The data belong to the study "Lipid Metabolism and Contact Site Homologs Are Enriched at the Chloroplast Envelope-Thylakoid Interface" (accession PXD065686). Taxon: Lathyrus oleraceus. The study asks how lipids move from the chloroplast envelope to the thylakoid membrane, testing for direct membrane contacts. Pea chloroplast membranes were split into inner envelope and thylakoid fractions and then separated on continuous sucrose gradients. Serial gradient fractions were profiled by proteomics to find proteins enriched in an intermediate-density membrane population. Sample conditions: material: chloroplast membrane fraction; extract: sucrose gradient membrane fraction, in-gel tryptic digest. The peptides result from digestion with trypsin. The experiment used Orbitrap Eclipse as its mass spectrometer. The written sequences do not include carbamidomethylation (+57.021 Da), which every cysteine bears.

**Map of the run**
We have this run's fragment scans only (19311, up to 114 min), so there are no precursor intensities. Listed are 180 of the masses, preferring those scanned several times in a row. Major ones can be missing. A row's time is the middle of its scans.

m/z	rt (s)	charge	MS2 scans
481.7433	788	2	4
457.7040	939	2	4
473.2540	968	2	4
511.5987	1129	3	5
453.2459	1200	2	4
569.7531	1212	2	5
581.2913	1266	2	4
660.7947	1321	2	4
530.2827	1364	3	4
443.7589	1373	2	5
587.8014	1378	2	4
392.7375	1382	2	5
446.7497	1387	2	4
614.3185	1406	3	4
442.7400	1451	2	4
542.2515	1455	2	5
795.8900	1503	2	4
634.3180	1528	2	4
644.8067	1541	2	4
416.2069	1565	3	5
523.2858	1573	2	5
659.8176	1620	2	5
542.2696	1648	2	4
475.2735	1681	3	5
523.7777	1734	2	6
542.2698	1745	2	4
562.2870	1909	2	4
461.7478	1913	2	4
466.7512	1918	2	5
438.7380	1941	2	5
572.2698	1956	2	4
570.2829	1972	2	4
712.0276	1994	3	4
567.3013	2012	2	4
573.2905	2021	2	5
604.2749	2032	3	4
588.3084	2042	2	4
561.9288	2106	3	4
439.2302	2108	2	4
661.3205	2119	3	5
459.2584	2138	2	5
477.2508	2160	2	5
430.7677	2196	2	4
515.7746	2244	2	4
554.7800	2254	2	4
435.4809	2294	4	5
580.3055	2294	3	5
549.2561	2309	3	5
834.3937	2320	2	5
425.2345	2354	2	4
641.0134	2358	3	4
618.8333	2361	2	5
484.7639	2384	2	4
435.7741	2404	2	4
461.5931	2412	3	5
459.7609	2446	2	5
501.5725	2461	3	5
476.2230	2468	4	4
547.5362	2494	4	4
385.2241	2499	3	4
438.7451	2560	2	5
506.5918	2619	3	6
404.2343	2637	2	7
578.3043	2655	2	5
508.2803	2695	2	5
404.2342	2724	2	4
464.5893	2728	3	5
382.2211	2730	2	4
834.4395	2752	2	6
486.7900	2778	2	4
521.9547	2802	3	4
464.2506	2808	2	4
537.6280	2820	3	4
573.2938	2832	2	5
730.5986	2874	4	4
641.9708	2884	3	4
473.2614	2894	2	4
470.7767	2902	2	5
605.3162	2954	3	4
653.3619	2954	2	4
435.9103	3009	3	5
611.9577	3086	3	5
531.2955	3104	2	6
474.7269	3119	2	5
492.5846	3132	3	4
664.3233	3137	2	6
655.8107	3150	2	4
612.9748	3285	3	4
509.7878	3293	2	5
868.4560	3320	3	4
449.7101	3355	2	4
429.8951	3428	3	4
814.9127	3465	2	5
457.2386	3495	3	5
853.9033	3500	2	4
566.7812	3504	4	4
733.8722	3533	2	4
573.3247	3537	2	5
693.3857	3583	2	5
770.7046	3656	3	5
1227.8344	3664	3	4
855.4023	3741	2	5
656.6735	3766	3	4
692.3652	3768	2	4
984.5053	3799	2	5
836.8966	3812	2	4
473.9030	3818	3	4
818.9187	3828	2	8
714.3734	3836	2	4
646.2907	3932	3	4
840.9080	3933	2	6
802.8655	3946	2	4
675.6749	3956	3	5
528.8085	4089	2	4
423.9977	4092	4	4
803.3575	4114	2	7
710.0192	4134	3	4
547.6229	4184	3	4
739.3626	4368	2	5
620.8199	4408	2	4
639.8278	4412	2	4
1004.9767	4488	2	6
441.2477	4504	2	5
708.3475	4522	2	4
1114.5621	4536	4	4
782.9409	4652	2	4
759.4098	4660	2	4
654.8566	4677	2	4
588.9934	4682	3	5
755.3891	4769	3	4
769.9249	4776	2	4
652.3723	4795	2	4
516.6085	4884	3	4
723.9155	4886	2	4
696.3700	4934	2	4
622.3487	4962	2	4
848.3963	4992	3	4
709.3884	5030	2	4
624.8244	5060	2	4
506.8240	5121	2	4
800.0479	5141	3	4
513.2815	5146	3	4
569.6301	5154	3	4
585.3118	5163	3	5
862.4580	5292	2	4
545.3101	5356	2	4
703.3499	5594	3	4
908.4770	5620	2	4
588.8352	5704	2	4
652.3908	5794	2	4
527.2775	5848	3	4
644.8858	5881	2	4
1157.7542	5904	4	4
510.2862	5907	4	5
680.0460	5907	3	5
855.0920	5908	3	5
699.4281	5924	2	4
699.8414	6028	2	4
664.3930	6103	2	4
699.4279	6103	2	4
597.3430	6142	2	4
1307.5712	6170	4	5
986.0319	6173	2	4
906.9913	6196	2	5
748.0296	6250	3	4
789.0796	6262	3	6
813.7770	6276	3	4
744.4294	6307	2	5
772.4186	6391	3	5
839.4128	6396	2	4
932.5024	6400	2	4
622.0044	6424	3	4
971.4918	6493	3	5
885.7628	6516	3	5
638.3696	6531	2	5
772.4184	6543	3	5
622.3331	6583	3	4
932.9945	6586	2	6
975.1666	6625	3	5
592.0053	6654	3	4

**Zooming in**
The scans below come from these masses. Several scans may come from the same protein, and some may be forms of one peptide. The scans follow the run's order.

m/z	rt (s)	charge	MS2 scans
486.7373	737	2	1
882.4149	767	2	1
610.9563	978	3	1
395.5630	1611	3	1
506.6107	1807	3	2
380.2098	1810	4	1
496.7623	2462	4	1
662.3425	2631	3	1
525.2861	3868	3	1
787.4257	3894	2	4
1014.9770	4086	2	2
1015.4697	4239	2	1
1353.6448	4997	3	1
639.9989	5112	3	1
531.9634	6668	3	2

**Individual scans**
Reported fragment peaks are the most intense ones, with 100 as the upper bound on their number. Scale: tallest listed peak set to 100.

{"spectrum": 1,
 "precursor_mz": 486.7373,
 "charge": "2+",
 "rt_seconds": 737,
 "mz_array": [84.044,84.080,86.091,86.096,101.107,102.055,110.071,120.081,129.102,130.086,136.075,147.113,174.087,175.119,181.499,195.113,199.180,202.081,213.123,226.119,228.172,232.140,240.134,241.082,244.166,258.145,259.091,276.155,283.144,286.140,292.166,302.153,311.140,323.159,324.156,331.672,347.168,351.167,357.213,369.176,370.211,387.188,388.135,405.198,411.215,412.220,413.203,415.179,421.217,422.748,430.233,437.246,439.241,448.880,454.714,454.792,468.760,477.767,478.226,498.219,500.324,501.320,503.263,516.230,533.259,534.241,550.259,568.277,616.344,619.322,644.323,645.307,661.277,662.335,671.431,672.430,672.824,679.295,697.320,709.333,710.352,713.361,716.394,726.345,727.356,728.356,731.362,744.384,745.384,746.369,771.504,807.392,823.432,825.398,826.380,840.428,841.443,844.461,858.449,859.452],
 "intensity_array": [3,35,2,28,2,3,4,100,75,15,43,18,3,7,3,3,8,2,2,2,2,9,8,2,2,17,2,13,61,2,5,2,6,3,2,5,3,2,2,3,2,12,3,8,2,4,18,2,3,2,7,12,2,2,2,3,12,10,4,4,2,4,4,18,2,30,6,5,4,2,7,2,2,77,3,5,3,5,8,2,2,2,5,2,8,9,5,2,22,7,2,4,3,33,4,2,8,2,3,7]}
Matched peaks: 147.11 is y1 +K; 276.16 is y2 +E; 405.20 is y3 +E; 534.24 is y4 +E; 662.34 is y5 +K; 331.67 is y5^2; 825.40 is y6 +Y; 413.20 is y6^2; 311.14 is b2 +FY; 568.28 is b4 +KE; 697.32 is b5 +E; 129.10 is y1-18; 130.09 is y1-17; 258.15 is y2-18; 387.19 is y3-18; 516.23 is y4-18; 644.32 is y5-18; 645.31 is y5-17; 323.16 is y5-17^2; 807.39 is y6-18; 283.14 is a2; 478.23 is parent-17^2; 241.08 is int. EE-18; 259.09 is int. EE; 292.17 is int. YK; 388.14 is int. EEE; 84.04 is imm(E-18); 84.08 is imm(K-17); 101.11 is imm(K); 102.06 is imm(E); 120.08 is imm(F); 136.08 is imm(Y)
Candidate peptides: {"FYKEEEK": 0.99}

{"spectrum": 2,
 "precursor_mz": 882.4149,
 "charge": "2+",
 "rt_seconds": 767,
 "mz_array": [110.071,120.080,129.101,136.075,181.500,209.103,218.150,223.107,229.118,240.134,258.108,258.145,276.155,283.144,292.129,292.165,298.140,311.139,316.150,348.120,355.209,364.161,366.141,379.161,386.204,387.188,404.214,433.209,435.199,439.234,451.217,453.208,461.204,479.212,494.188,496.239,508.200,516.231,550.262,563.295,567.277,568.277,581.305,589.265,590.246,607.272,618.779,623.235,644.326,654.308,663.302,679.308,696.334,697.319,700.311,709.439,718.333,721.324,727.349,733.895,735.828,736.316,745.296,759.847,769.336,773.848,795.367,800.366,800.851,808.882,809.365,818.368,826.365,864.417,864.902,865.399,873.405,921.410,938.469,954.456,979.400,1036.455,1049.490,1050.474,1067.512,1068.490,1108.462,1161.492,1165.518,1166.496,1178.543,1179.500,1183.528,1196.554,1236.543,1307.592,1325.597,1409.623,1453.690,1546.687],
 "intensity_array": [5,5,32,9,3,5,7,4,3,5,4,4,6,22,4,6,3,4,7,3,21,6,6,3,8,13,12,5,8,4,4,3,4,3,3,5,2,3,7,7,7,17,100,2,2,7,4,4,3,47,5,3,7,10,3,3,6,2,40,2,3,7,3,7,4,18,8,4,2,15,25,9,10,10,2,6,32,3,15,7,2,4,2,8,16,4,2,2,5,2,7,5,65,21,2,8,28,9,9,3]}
Against scan 1, this peptide measures about 791.36 Da heavier. The peaks in common include scan 1's b2, b4 and b5. Moved by the same mass: scan 1's y1 to 938.47 (y8 here), y2 to 1067.51 (y9 here), y3 to 1196.55 (y10 here), y4 to 1325.60 (y11 here), y5 to 1453.69 (y12 here).
Matched peaks: 218.15 is y2 +AK; 355.21 is y3 +H; 581.31 is y5 +PE; 696.33 is y6 +D; 938.47 is y8 +KN; 1067.51 is y9 +E; 1196.55 is y10 +E; 1325.60 is y11 +E; 663.30 is y11^2; 1453.69 is y12 +K; 727.35 is y12^2; 808.88 is y13^2 +Y; 311.14 is b2 +FY; 439.23 is b3 +K; 568.28 is b4 +E; 697.32 is b5 +E; 826.37 is b6 +E; 954.46 is b7 +K; 1068.49 is b8 +N; 1183.53 is b9 +D; 1409.62 is b11 +PE; 1546.69 is b12 +H; 773.85 is b12^2; 809.37 is b13^2 +A; 129.10 is y1-18; 563.30 is y5-18; 1178.54 is y10-18; 1307.59 is y11-18; 550.26 is b4-18; 679.31 is b5-18; 1165.52 is b9-18; 1166.50 is b9-17; 800.85 is b13-17^2; 283.14 is a2; 873.41 is parent-18^2; 209.10 is int. HA; 240.13 is int. KE-18; 258.15 is int. KE; 292.17 is int. YK; 364.16 is int. PEH; 387.19 is int. KEE; 435.20 is int. PEHA; 516.23 is int. KEEE; 110.07 is imm(H); 120.08 is imm(F); 136.08 is imm(Y)
Candidate peptides: {"FYKEEEKNDPEHAK": 0.99}

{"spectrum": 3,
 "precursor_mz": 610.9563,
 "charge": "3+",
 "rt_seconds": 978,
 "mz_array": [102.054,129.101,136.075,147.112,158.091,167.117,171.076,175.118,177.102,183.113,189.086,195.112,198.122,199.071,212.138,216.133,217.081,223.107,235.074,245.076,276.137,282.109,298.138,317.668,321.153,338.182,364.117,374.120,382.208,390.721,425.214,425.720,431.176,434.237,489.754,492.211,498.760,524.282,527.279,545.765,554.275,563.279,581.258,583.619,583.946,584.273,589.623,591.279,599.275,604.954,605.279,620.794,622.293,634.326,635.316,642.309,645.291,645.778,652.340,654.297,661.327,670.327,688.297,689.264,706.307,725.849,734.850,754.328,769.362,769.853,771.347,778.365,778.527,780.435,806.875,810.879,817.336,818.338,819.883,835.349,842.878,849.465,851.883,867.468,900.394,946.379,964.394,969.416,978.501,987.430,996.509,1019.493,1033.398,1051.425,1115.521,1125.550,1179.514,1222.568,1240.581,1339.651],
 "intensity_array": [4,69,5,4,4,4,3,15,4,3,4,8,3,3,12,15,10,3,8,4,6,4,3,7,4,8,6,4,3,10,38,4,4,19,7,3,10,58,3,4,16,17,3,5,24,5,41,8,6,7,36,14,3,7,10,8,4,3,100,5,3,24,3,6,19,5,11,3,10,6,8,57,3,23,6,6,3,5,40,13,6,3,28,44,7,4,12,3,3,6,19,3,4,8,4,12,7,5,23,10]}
Matched peaks: 175.12 is y1 +R; 338.18 is y2 +Y; 425.21 is y3 +S; 524.28 is y4 +V; 652.34 is y5 +Q; 780.44 is y6 +K; 390.72 is y6^2; 867.47 is y7 +S; 434.24 is y7^2; 996.51 is y8 +E; 498.76 is y8^2; 1125.55 is y9 +E; 563.28 is y9^2; 1240.58 is y10 +D; 620.79 is y10^2; 1339.65 is y11 +V; 670.33 is y11^2; 734.85 is y12^2 +E; 778.37 is y13^2 +S; 851.88 is y14^2 +M[Oxidation]; 276.14 is b2 +KM[Oxidation]; 492.21 is b4 +SE; 591.28 is b5 +V; 706.31 is b6 +D; 835.35 is b7 +E; 964.39 is b8 +E; 1051.43 is b9 +S; 1179.51 is b10 +K; 654.30 is b11^2 +Q; 158.09 is y1-17; 321.15 is y2-17; 634.33 is y5-18; 635.32 is y5-17; 317.67 is y5-18^2; 382.21 is y6-17^2; 425.72 is y7-17^2; 978.50 is y8-18; 489.75 is y8-18^2; 554.28 is y9-18^2; 1222.57 is y10-18; 661.33 is y11-18^2; 725.85 is y12-18^2; 769.36 is y13-18^2; 769.85 is y13-17^2; 819.88 is y14-64^2; 842.88 is y14-18^2; 212.14 is b2-64; 527.28 is b5-64; 642.31 is b6-64; 688.30 is b6-18; 771.35 is b7-64; 817.34 is b7-18; 900.39 is b8-64; 946.38 is b8-18; 987.43 is b9-64; 1115.52 is b10-64; 581.26 is b10-18^2; 645.29 is b11-18^2; 645.78 is b11-17^2; 589.62 is parent-64^3; 604.95 is parent-18^3; 605.28 is parent-17^3; 189.09 is int. SE-28; 198.12 is int. SK-18; 199.07 is int. SE-18; 216.13 is int. SK; 217.08 is int. SE; 235.07 is int. M[Oxidation]S; 245.08 is int. DE; 364.12 is int. M[Oxidation]SE; 374.12 is int. DEE; 431.18 is int. SEVD; 102.05 is imm(E); 136.08 is imm(Y)
Candidate peptides: {"KM[Oxidation]SEVDEESKQVSYR": 0.99}

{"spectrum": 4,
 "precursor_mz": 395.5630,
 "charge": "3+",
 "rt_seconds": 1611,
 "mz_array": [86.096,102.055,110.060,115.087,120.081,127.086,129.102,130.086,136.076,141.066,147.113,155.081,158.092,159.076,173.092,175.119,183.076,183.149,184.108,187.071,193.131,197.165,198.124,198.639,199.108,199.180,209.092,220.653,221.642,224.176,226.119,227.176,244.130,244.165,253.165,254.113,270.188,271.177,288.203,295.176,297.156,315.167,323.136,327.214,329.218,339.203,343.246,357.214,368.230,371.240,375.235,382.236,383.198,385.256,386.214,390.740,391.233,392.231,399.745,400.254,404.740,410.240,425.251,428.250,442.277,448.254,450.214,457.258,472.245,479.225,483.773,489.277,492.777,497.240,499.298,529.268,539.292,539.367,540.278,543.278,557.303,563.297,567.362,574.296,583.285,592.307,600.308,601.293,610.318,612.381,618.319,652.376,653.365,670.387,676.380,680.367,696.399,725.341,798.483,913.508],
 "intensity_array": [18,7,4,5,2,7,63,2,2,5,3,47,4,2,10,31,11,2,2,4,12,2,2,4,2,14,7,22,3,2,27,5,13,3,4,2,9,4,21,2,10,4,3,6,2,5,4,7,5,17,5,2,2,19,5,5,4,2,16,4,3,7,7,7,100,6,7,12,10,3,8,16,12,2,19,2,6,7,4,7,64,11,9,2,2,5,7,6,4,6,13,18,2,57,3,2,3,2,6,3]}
Matched peaks: 175.12 is y1 +R; 288.20 is y2 +L; 375.24 is y3 +S; 489.28 is y4 +N; 618.32 is y5 +E; 270.19 is b2 +LR; 371.24 is b3 +T; 567.36 is b5 +PV; 696.40 is b6 +E; 158.09 is y1-17; 271.18 is y2-17; 472.25 is y4-17; 600.31 is y5-18; 601.29 is y5-17; 253.17 is b2-17; 127.09 is b2-17^2; 343.25 is a3; 539.37 is a5; 86.10 is imm(L/I); 102.06 is imm(E)
Candidate peptides: {"LRTPVENSLR": 0.99}
Probable second peptide in the scan: EAADKLDGPLR/3 at m/z 395.55, with 385.26 is y3; 442.28 is y4; 557.30 is y5; 670.39 is y6; 798.48 is y7; 913.51 is y8

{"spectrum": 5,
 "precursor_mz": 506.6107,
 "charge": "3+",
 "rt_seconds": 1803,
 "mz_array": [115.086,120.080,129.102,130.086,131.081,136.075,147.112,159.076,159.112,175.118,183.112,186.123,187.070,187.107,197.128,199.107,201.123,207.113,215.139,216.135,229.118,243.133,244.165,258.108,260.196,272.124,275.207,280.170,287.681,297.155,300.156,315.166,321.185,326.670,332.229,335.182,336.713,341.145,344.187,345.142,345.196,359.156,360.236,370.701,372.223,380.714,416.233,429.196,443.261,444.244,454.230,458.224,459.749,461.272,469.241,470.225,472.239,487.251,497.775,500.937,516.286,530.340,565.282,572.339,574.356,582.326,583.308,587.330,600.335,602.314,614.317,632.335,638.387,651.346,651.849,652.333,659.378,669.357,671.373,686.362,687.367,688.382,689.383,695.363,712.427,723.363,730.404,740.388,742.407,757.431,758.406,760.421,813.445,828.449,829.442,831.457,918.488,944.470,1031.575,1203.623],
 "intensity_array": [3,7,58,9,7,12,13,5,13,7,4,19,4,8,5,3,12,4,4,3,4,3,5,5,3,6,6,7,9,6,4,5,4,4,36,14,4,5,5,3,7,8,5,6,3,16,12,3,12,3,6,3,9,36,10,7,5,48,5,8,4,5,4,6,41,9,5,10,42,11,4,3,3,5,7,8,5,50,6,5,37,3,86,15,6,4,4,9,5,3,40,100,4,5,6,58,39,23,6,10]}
Matched peaks: 147.11 is y1 +K; 275.21 is y2 +K; 332.23 is y3 +G; 461.27 is y4 +E; 574.36 is y5 +L; 287.68 is y5^2; 689.38 is y6 +D; 345.20 is y6^2; 760.42 is y7 +A; 380.71 is y7^2; 831.46 is y8 +A; 416.23 is y8^2; 918.49 is y9 +S; 459.75 is y9^2; 1031.58 is y10 +L; 516.29 is y10^2; 1203.62 is y12 +GD; 602.31 is y12^2; 651.85 is y13^2 +V; 695.36 is y14^2 +S; 216.14 is b2 +KS; 372.22 is b4 +VG; 487.25 is b5 +D; 600.34 is b6 +L; 687.37 is b7 +S; 344.19 is b7^2; 758.41 is b8 +A; 829.44 is b9 +A; 944.47 is b10 +D; 686.36 is b14^2; 129.10 is y1-18; 130.09 is y1-17; 443.26 is y4-18; 444.24 is y4-17; 671.37 is y6-18; 742.41 is y7-18; 813.45 is y8-18; 199.11 is b2-17; 469.24 is b5-18; 470.23 is b5-17; 582.33 is b6-18; 583.31 is b6-17; 669.36 is b7-18; 335.18 is b7-18^2; 740.39 is b8-18; 370.70 is b8-18^2; 572.34 is a6; 500.94 is parent-17^3; 131.08 is int. SA-28; 159.08 is int. SA; 159.11 is int. SV-28; 183.11 is int. LS-18; 186.12 is int. GK; 187.07 is int. AD; 187.11 is int. SV; 201.12 is int. LS; 215.14 is int. LE-28; 229.12 is int. DL; 243.13 is int. LE; 258.11 is int. AAD; 272.12 is int. VGD; 297.16 is int. EGK-18; 300.16 is int. ADL; 315.17 is int. EGK; 345.14 is int. SAAD; 359.16 is int. SVGD; 429.20 is int. ADLE
Candidate peptides: {"KSVGDLSAADLEGKK": 0.99}

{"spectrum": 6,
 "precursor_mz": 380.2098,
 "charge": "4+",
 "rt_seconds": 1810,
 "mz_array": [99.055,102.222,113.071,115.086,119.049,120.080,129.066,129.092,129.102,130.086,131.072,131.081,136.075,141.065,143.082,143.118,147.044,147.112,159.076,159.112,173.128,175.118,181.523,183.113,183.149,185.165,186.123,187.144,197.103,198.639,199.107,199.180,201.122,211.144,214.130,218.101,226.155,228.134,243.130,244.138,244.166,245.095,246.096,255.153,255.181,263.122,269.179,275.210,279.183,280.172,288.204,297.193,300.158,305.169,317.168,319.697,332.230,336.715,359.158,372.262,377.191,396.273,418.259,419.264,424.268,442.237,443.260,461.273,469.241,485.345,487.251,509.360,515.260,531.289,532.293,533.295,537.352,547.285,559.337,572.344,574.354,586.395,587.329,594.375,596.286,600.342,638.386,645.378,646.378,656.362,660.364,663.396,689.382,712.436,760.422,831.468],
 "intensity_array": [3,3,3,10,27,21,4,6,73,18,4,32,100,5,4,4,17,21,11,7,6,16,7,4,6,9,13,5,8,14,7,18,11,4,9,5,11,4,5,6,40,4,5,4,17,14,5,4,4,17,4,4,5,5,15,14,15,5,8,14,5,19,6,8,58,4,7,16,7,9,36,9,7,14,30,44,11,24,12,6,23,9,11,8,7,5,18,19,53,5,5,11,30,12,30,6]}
Same neutral mass as scan 5, at another charge and at about the same time. Shared peaks include scan 5's y1, y2, y3, y4, y5, y6, y7 and y8.
Matched peaks: 147.11 is y1 +K; 275.21 is y2 +K; 332.23 is y3 +G; 461.27 is y4 +E; 574.35 is y5 +L; 689.38 is y6 +D; 760.42 is y7 +A; 831.47 is y8 +A; 487.25 is b5; 600.34 is b6 +L; 129.10 is y1-18; 130.09 is y1-17; 443.26 is y4-18; 199.11 is b2-17; 297.19 is b3-18; 469.24 is b5-18; 572.34 is a6
Candidate peptides: {"KSVGDLSAADLEGKK": 0.99}

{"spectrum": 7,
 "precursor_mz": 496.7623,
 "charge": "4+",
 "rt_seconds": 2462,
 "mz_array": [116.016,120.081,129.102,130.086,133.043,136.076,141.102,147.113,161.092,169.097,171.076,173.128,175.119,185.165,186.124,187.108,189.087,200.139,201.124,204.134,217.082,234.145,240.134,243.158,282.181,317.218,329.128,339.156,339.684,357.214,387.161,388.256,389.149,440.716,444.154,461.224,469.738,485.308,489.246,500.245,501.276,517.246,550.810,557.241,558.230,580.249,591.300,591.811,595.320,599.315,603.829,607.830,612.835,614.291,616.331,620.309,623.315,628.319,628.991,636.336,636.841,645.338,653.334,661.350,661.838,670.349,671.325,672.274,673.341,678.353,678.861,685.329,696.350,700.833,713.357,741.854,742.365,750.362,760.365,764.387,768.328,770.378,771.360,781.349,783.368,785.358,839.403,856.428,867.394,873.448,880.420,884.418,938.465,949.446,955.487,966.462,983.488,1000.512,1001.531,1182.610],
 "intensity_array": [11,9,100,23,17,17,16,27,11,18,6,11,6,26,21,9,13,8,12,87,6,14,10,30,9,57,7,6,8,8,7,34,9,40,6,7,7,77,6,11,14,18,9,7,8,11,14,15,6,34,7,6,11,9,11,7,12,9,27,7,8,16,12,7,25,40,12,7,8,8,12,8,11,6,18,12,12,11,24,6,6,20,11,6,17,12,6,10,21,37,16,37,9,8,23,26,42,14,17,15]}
Matched peaks: 147.11 is y1 +K; 204.13 is y2 +G; 317.22 is y3 +I; 388.26 is y4 +A; 485.31 is y5 +P; 243.16 is y5^2; 645.34 is y6 +C; 760.37 is y7 +D; 873.45 is y8 +L; 501.28 is y9^2 +K; 550.81 is y10^2 +V; 607.83 is y11^2 +N; 636.34 is y12^2 +G; 591.30 is y16^3; 628.99 is y17^3 +I; 599.32 is b5; 713.36 is b6 +N; 770.38 is b7 +G; 884.42 is b8 +N; 983.49 is b9 +V; 612.84 is b11^2 +KL; 670.35 is b12^2 +D; 750.36 is b13^2 +C; 129.10 is y1-18; 130.09 is y1-17; 186.12 is y2-18; 187.11 is y2-17; 856.43 is y8-17; 867.39 is b8-17; 966.46 is b9-17; 603.83 is b11-18^2; 661.35 is b12-18^2; 661.84 is b12-17^2; 741.85 is b13-17^2; 185.17 is a2; 141.10 is int. PA-28; 169.10 is int. PA; 282.18 is int. PAI; 329.13 is int. CPA; 357.21 is int. KLD; 387.16 is int. RDD; 389.15 is int. LDC; 444.15 is int. DCPA; 500.25 is int. IRDD; 517.25 is int. KLDC; 133.04 is imm(C(cam)); 636.84 is y12^2 iso1
Candidate peptides: {"VIRDDNGNVKLDCPAIGK": 0.99}

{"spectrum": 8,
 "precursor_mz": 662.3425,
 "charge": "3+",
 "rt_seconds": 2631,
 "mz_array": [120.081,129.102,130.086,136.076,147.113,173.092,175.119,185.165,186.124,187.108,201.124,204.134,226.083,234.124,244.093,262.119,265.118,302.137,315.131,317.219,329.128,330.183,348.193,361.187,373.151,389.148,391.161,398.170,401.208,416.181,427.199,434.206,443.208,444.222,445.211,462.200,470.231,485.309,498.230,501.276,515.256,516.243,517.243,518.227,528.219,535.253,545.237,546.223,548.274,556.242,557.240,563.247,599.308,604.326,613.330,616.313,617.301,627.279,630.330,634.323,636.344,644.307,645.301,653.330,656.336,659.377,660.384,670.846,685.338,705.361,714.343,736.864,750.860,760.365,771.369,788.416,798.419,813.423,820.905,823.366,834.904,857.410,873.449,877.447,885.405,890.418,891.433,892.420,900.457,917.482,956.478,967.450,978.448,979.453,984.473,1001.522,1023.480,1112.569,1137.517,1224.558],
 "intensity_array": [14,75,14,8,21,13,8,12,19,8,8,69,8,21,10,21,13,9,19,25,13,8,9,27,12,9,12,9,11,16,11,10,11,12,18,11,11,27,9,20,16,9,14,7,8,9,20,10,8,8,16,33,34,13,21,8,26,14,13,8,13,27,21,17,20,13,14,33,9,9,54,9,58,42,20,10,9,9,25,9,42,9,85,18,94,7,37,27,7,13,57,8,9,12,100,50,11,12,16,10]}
Compared with scan 7, the neutral mass is about 0.99 Da heavier. Recurring here: that scan's y1, y2, y3, y5, y7, y8, y9^2 and y12^2. Moved by the same mass, divided by the ion's charge: scan 7's b6 to 714.34, b7 to 771.37, b8 to 885.41, b9 to 984.47, b11^2 to 613.33.
Matched peaks: 147.11 is y1 +K; 204.13 is y2 +G; 317.22 is y3 +I; 485.31 is y5 +PA; 760.37 is y7 +DC; 873.45 is y8 +L; 501.28 is y9^2 +K; 636.34 is y12^2 +GNV; 714.34 is b6; 771.37 is b7 +G; 885.41 is b8 +N; 443.21 is b8^2; 984.47 is b9 +V; 1112.57 is b10 +K; 613.33 is b11^2 +L; 670.85 is b12^2 +D; 750.86 is b13^2 +C; 834.90 is b15^2 +PA; 129.10 is y1-18; 130.09 is y1-17; 186.12 is y2-18; 187.11 is y2-17; 685.34 is y13-17^2; 434.21 is b8-18^2; 967.45 is b9-17; 548.27 is b10-17^2; 604.33 is b11-18^2; 185.17 is a2; 857.41 is a8; 956.48 is a9; 656.34 is parent-18^3; 329.13 is int. CPA; 389.15 is int. LDC; 517.24 is int. KLDC
Candidate peptides: {"VIRDDN[Deamidated]GNVKLDCPAIGK": 0.99}

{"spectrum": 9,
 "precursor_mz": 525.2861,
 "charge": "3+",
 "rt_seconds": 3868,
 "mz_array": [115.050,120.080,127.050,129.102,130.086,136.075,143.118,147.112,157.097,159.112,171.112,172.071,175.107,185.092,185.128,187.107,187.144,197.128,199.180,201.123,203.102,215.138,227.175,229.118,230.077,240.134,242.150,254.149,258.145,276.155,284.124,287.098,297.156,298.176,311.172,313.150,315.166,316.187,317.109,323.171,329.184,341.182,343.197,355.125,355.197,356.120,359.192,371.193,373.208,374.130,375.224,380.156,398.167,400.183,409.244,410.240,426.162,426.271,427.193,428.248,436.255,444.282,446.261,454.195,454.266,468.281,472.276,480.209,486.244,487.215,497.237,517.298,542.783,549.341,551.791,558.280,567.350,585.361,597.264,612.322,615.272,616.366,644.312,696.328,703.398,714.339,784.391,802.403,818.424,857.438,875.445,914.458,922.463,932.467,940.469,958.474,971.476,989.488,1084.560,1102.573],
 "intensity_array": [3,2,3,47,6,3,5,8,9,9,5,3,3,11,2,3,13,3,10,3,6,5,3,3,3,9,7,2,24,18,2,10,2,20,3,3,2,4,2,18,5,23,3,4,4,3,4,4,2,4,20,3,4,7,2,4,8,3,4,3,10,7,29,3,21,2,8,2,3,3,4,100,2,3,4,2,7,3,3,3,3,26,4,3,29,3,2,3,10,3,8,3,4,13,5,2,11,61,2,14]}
Matched peaks: 147.11 is y1 +K; 276.16 is y2 +E; 375.22 is y3 +V; 446.26 is y4 +A; 517.30 is y5 +A; 616.37 is y6 +V; 703.40 is y7 +S; 818.42 is y8 +D; 875.45 is y9 +G; 932.47 is y10 +G; 989.49 is y11 +G; 1102.57 is y12 +I; 551.79 is y12^2; 157.10 is b2 +GV; 258.15 is b3 +T; 359.19 is b4 +T; 472.28 is b5 +I; 585.36 is b6 +I; 958.47 is b11; 130.09 is y1-17; 428.25 is y4-18; 343.20 is y7-18^2; 857.44 is y9-18; 914.46 is y10-18; 971.48 is y11-18; 486.24 is y11-18^2; 1084.56 is y12-18; 542.78 is y12-18^2; 240.13 is b3-18; 341.18 is b4-18; 454.27 is b5-18; 567.35 is b6-18; 940.47 is b11-18; 129.10 is a2; 444.28 is a5; 115.05 is int. GG; 143.12 is int. IG-28; 159.11 is int. SV-28; 171.11 is int. IG; 172.07 is int. GGG; 175.11 is int. TT-28; 185.09 is int. TT-18; 187.11 is int. SV; 187.14 is int. TI-28; 197.13 is int. TI-18; 199.18 is int. II-28; 201.12 is int. VT; 203.10 is int. TT; 215.14 is int. TI; 227.18 is int. II; 229.12 is int. VE; 230.08 is int. GGD; 242.15 is int. VAA; 287.10 is int. GGGD; 298.18 is int. TTI-18; 316.19 is int. TTI; 317.11 is int. GGDS; 329.18 is int. SVAA; 371.19 is int. AAVE
Candidate peptides: {"GVTTIIGGGDSVAAVEK": 0.99}

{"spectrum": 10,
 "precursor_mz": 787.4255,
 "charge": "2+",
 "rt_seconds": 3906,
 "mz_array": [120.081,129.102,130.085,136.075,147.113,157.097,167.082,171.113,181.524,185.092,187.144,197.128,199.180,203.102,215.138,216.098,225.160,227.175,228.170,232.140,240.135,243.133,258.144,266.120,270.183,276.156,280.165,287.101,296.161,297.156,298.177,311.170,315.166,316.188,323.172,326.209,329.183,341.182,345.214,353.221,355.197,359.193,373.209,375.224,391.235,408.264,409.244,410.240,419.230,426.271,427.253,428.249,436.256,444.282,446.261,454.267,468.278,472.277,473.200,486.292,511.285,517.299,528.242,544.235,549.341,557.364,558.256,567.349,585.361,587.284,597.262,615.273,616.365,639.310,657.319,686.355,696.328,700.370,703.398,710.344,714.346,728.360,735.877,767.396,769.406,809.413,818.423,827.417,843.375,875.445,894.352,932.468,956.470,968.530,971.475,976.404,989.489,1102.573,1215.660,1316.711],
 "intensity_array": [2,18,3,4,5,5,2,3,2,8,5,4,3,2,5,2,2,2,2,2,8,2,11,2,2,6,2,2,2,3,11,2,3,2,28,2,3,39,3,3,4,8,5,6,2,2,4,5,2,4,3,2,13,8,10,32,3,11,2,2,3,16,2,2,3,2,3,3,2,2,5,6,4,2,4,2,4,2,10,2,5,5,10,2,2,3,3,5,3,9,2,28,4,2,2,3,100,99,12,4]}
The same neutral mass as scan 9, at another charge. Shared peaks include that scan's y5, y6, y7, y8, y9, y10, y11 and y12.
Matched peaks: 147.11 is y1 +K; 276.16 is y2 +E; 375.22 is y3 +V; 446.26 is y4 +A; 517.30 is y5 +A; 616.37 is y6 +V; 703.40 is y7 +S; 818.42 is y8 +D; 875.45 is y9 +G; 932.47 is y10 +G; 989.49 is y11 +G; 1102.57 is y12 +I; 1215.66 is y13 +I; 1316.71 is y14 +T; 157.10 is b2 +GV; 258.14 is b3 +T; 359.19 is b4 +T; 472.28 is b5 +I; 585.36 is b6 +I; 130.09 is y1-17; 428.25 is y4-18; 971.48 is y11-18; 700.37 is y15-18^2; 240.14 is b3-18; 341.18 is b4-18; 454.27 is b5-18; 567.35 is b6-18; 129.10 is a2; 444.28 is a5; 557.36 is a6; 171.11 is int. IG; 185.09 is int. TT-18; 187.14 is int. TI-28; 197.13 is int. TI-18; 199.18 is int. II-28; 203.10 is int. TT; 215.14 is int. TI; 227.18 is int. II; 287.10 is int. GGGD; 298.18 is int. TTI-18; 316.19 is int. TTI; 329.18 is int. SVAA
Candidate peptides: {"GVTTIIGGGDSVAAVEK": 0.99}

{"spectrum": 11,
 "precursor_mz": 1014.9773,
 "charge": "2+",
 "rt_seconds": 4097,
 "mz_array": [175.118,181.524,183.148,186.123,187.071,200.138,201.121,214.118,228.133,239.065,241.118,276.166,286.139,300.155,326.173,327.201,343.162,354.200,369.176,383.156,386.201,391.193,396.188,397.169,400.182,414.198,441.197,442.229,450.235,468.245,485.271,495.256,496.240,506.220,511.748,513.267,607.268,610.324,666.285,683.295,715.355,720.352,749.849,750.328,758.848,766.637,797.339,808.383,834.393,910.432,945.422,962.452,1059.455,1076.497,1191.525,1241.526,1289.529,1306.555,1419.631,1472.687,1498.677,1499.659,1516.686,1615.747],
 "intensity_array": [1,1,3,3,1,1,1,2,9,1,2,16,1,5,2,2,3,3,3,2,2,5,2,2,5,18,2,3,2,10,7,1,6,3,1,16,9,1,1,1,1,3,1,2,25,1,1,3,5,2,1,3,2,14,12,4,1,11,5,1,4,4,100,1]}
Matched peaks: 175.12 is y1 +R; 276.17 is y2 +T; 391.19 is y3 +D; 506.22 is y4 +D; 607.27 is y5 +T; 720.35 is y6 +I; 834.39 is y7 +N; 962.45 is y8 +Q; 1076.50 is y9 +N; 1191.53 is y10 +D; 1306.56 is y11 +D; 1419.63 is y12 +L; 1516.69 is y13 +P; 758.85 is y13^2; 1615.75 is y14 +V; 808.38 is y14^2; 187.07 is b2 +AD; 300.16 is b3 +L; 414.20 is b4 +N; 513.27 is b5 +V; 610.32 is b6 +P; 945.42 is y8-17; 1289.53 is y11-17; 1498.68 is y13-18; 1499.66 is y13-17; 750.33 is y13-17^2; 396.19 is b4-18; 397.17 is b4-17; 495.26 is b5-18; 496.24 is b5-17; 386.20 is a4; 485.27 is a5; 186.12 is int. NV-28; 200.14 is int. LN-28; 214.12 is int. NV; 228.13 is int. LN; 326.17 is int. PLD; 327.20 is int. LNV; 343.16 is int. DLN; 441.20 is int. PLDD; 442.23 is int. DLNV; 683.30 is int. PLDDNQ
Candidate peptides: {"ADLNVPLDDNQNITDDTR": 0.99}

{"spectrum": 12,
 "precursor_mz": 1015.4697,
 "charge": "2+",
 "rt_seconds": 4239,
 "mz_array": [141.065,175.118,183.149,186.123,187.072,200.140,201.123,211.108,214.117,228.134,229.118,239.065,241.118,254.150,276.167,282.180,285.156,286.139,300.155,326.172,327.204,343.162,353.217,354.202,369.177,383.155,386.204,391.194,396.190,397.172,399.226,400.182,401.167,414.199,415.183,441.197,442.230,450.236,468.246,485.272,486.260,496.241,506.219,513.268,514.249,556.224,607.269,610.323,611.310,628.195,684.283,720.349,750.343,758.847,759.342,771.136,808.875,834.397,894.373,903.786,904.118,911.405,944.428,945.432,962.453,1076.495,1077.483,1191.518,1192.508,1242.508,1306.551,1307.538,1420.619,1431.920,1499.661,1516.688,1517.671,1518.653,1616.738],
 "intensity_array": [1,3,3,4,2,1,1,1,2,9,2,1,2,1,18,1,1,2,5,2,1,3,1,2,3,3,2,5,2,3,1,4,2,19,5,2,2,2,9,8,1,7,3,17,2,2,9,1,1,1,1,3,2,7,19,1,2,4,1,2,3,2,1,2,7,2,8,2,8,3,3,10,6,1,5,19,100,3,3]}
Against scan 11, this peptide measures about 0.98 Da heavier. Recurring here: scan 11's y1, y2, y3, y4, y5, y6, y7 and y8. Moved by the same mass: scan 11's y9 to 1077.48, y10 to 1192.51, y11 to 1307.54, y12 to 1420.62, y13 to 1517.67.
Matched peaks: 175.12 is y1 +R; 276.17 is y2 +T; 391.19 is y3 +D; 506.22 is y4 +D; 607.27 is y5 +T; 720.35 is y6 +I; 834.40 is y7 +N; 962.45 is y8 +Q; 1077.48 is y9 +N[Deamidated]; 1192.51 is y10 +D; 1307.54 is y11 +D; 1420.62 is y12 +L; 1517.67 is y13 +P; 759.34 is y13^2; 1616.74 is y14 +V; 808.88 is y14^2; 187.07 is b2 +AD; 300.16 is b3 +L; 414.20 is b4 +N; 513.27 is b5 +V; 610.32 is b6 +P; 945.43 is y8-17; 1499.66 is y13-18; 396.19 is b4-18; 397.17 is b4-17; 496.24 is b5-17; 386.20 is a4; 485.27 is a5; 186.12 is int. NV-28; 200.14 is int. LN-28; 201.12 is int. DL-28; 214.12 is int. NV; 228.13 is int. LN; 229.12 is int. DL; 326.17 is int. PLD; 327.20 is int. LNV; 343.16 is int. DLN; 441.20 is int. PLDD; 442.23 is int. DLNV; 556.22 is int. PLDDN[Deamidated]; 684.28 is int. PLDDN[Deamidated]Q
Candidate peptides: {"ADLNVPLDDN[Deamidated]QNITDDTR": 0.98}

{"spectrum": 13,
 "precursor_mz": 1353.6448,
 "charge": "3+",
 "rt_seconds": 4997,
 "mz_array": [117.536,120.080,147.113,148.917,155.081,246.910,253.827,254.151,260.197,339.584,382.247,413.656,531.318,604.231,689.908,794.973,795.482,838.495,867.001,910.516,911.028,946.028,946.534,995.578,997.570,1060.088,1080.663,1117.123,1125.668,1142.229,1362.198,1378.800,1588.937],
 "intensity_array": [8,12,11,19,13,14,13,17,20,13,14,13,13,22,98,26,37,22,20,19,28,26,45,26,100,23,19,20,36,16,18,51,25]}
Matched peaks: 147.11 is y1 +K; 260.20 is y2 +I; 531.32 is y5 +GDV; 997.57 is y9; 1125.67 is y10 +K; 1378.80 is y13 +PGV; 689.91 is y13^2; 1588.94 is y15 +PL; 794.97 is y15^2; 838.50 is y16^2 +S; 867.00 is y17^2 +G; 910.52 is y18^2 +S; 946.03 is y19^2 +A; 995.58 is y20^2 +V; 1060.09 is y21^2 +E; 604.23 is b6-18; 155.08 is int. PG; 254.15 is int. PGV; 382.25 is int. PGVK; 120.08 is imm(F); 946.53 is y19^2 iso1
Candidate peptides: {"FSDGNTEQNDTQNM[Oxidation]DNIEVASGSPLPGVKPQQLGDVIK": 0.90}

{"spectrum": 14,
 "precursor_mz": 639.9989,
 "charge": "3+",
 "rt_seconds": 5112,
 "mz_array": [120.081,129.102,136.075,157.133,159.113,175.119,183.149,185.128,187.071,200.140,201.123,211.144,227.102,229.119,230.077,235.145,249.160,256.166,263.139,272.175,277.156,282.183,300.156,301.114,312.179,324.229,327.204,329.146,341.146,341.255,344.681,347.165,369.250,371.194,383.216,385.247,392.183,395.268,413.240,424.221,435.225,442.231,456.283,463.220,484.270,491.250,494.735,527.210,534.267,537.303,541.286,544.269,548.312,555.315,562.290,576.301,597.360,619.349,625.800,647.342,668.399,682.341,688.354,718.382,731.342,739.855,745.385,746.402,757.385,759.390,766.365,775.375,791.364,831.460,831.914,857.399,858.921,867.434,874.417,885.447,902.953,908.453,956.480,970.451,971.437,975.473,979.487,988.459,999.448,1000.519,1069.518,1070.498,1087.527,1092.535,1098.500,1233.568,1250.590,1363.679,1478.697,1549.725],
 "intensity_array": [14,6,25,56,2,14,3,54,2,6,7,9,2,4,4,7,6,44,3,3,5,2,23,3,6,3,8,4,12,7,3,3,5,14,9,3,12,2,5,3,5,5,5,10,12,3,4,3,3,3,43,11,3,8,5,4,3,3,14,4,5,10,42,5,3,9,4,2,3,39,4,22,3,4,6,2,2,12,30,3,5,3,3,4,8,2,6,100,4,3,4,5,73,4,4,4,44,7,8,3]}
Matched peaks: 175.12 is y1 +R; 312.18 is y2 +H; 383.22 is y3 +A; 541.29 is y5 +GT; 688.35 is y6 +F; 344.68 is y6^2; 759.39 is y7 +A; 874.42 is y8 +D; 988.46 is y9 +N; 494.74 is y9^2; 1087.53 is y10 +V; 544.27 is y10^2; 1250.59 is y11 +Y; 625.80 is y11^2; 1363.68 is y12 +L; 682.34 is y12^2; 1478.70 is y13 +D; 739.86 is y13^2; 775.38 is y14^2 +A; 831.91 is y15^2 +L; 867.43 is y16^2 +A; 902.95 is y17^2 +A; 185.13 is b2 +LA; 256.17 is b3 +A; 369.25 is b4 +L; 555.32 is b6 +AD; 668.40 is b7 +L; 831.46 is b8 +Y; 371.19 is y7-18^2; 857.40 is y8-17; 970.45 is y9-18; 971.44 is y9-17; 1069.52 is y10-18; 1070.50 is y10-17; 1233.57 is y11-17; 731.34 is y13-17^2; 766.37 is y14-18^2; 858.92 is y16-17^2; 537.30 is b6-18; 157.13 is a2; 341.26 is a4; 187.07 is int. AD; 201.12 is int. DL-28; 229.12 is int. DL; 230.08 is int. ND; 235.15 is int. YV-28; 249.16 is int. LY-28; 263.14 is int. YV; 277.16 is int. LY; 300.16 is int. LAD; 301.11 is int. NDA; 327.20 is int. AALA; 329.15 is int. VND; 392.18 is int. DLY; 413.24 is int. LADL; 463.22 is int. ADLY; 491.25 is int. DLYV; 120.08 is imm(F); 136.08 is imm(Y)
Candidate peptides: {"LAALADLYVNDAFGTAHR": 0.99}

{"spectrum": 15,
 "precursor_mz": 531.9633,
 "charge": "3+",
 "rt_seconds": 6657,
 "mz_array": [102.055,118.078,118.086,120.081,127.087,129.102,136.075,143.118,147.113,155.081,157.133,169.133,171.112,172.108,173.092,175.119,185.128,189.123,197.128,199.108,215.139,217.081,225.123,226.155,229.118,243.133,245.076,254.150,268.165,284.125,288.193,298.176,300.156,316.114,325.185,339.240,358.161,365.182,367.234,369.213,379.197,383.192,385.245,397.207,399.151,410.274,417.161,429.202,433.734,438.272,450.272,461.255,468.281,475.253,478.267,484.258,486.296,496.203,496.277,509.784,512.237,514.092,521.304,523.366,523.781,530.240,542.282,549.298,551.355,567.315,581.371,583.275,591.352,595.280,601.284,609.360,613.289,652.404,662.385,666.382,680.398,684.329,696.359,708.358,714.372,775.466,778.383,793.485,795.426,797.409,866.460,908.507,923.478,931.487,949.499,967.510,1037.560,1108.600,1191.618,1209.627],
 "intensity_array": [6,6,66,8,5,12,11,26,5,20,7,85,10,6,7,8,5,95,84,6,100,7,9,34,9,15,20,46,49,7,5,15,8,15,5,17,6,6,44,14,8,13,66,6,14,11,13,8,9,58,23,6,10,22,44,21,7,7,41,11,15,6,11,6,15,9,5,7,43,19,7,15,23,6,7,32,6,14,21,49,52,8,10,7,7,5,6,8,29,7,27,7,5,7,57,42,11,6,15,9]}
Matched peaks: 118.09 is y1 +V; 189.12 is y2 +A; 288.19 is y3 +V; 385.25 is y4 +P; 486.30 is y5 +T; 243.13 is b2 +EL; 397.21 is b4 +PG; 496.28 is b5 +V; 609.36 is b6 +L; 680.40 is b7 +A; 793.49 is b8 +L; 908.51 is b9 +D; 1037.56 is b10 +E; 1108.60 is b11 +A; 1209.63 is b12 +T; 171.11 is y2-18; 367.23 is y4-18; 468.28 is y5-18; 967.51 is y10-18; 225.12 is b2-18; 379.20 is b4-18; 478.27 is b5-18; 591.35 is b6-18; 662.39 is b7-18; 775.47 is b8-18; 1191.62 is b12-18; 102.06 is a1; 215.14 is a2; 369.21 is a4; 652.40 is a7; 254.15 is int. PGV; 268.17 is int. LPG; 298.18 is int. TPV; 300.16 is int. ALD; 316.11 is int. DEA; 358.16 is int. LDE; 417.16 is int. DEAT; 438.27 is int. PGVLA; 551.36 is int. PGVLAL
Candidate peptides: {"ELPGVLALDEATPVAV": 0.99}

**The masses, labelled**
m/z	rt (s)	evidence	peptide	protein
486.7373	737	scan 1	FYKEEEK	Phosphoglycerate kinase (A0A9D5B9J8)
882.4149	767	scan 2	FYKEEEKNDPEHAK	Phosphoglycerate kinase (A0A9D5B9J8)
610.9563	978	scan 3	KM[Oxidation]SEVDEESKQVSYR	HSP70
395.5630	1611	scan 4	LRTPVENSLR	HSP70
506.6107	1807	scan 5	KSVGDLSAADLEGKK	Phosphoglycerate kinase (A0A9D5B9J8)
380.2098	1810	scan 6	KSVGDLSAADLEGKK	Phosphoglycerate kinase (A0A9D5B9J8)
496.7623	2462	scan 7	VIRDDNGNVKLDCPAIGK	HSP70
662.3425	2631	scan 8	VIRDDN[Deamidated]GNVKLDCPAIGK	HSP70
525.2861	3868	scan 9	GVTTIIGGGDSVAAVEK	Phosphoglycerate kinase (A0A9D5B9J8)
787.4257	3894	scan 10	GVTTIIGGGDSVAAVEK	Phosphoglycerate kinase (A0A9D5B9J8)
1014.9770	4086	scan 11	ADLNVPLDDNQNITDDTR	Phosphoglycerate kinase (A0A9D5B9J8)
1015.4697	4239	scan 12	ADLNVPLDDN[Deamidated]QNITDDTR	Phosphoglycerate kinase (A0A9D5B9J8)
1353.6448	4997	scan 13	FSDGNTEQNDTQNM[Oxidation]DNIEVASGSPLPGVKPQQLGDVIK	Zinc metalloprotease egy2 (A0A9D4YCN1)
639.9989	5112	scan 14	LAALADLYVNDAFGTAHR	Phosphoglycerate kinase (A0A9D5B9J8)
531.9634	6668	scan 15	ELPGVLALDEATPVAV	Phosphoglycerate kinase (A0A9D5B9J8)

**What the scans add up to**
- Scans 1, 2, 5, 6, 9, 10, 11, 12, 14 and 15: 7 peptides of Phosphoglycerate kinase (KIW84_010283, A0A9D5B9J8). These scans cover residues 79-93, 98-115, 197-210, 212-229, 424-440 and 465-480 of its 480 residues.
- Scans 3, 4, 7 and 8: 3 peptides of Stromal 70 kDa heat shock-related protein, chloroplastic (HSP70, Q02028). These scans cover residues 142-174 and 377-386 of its 706 residues.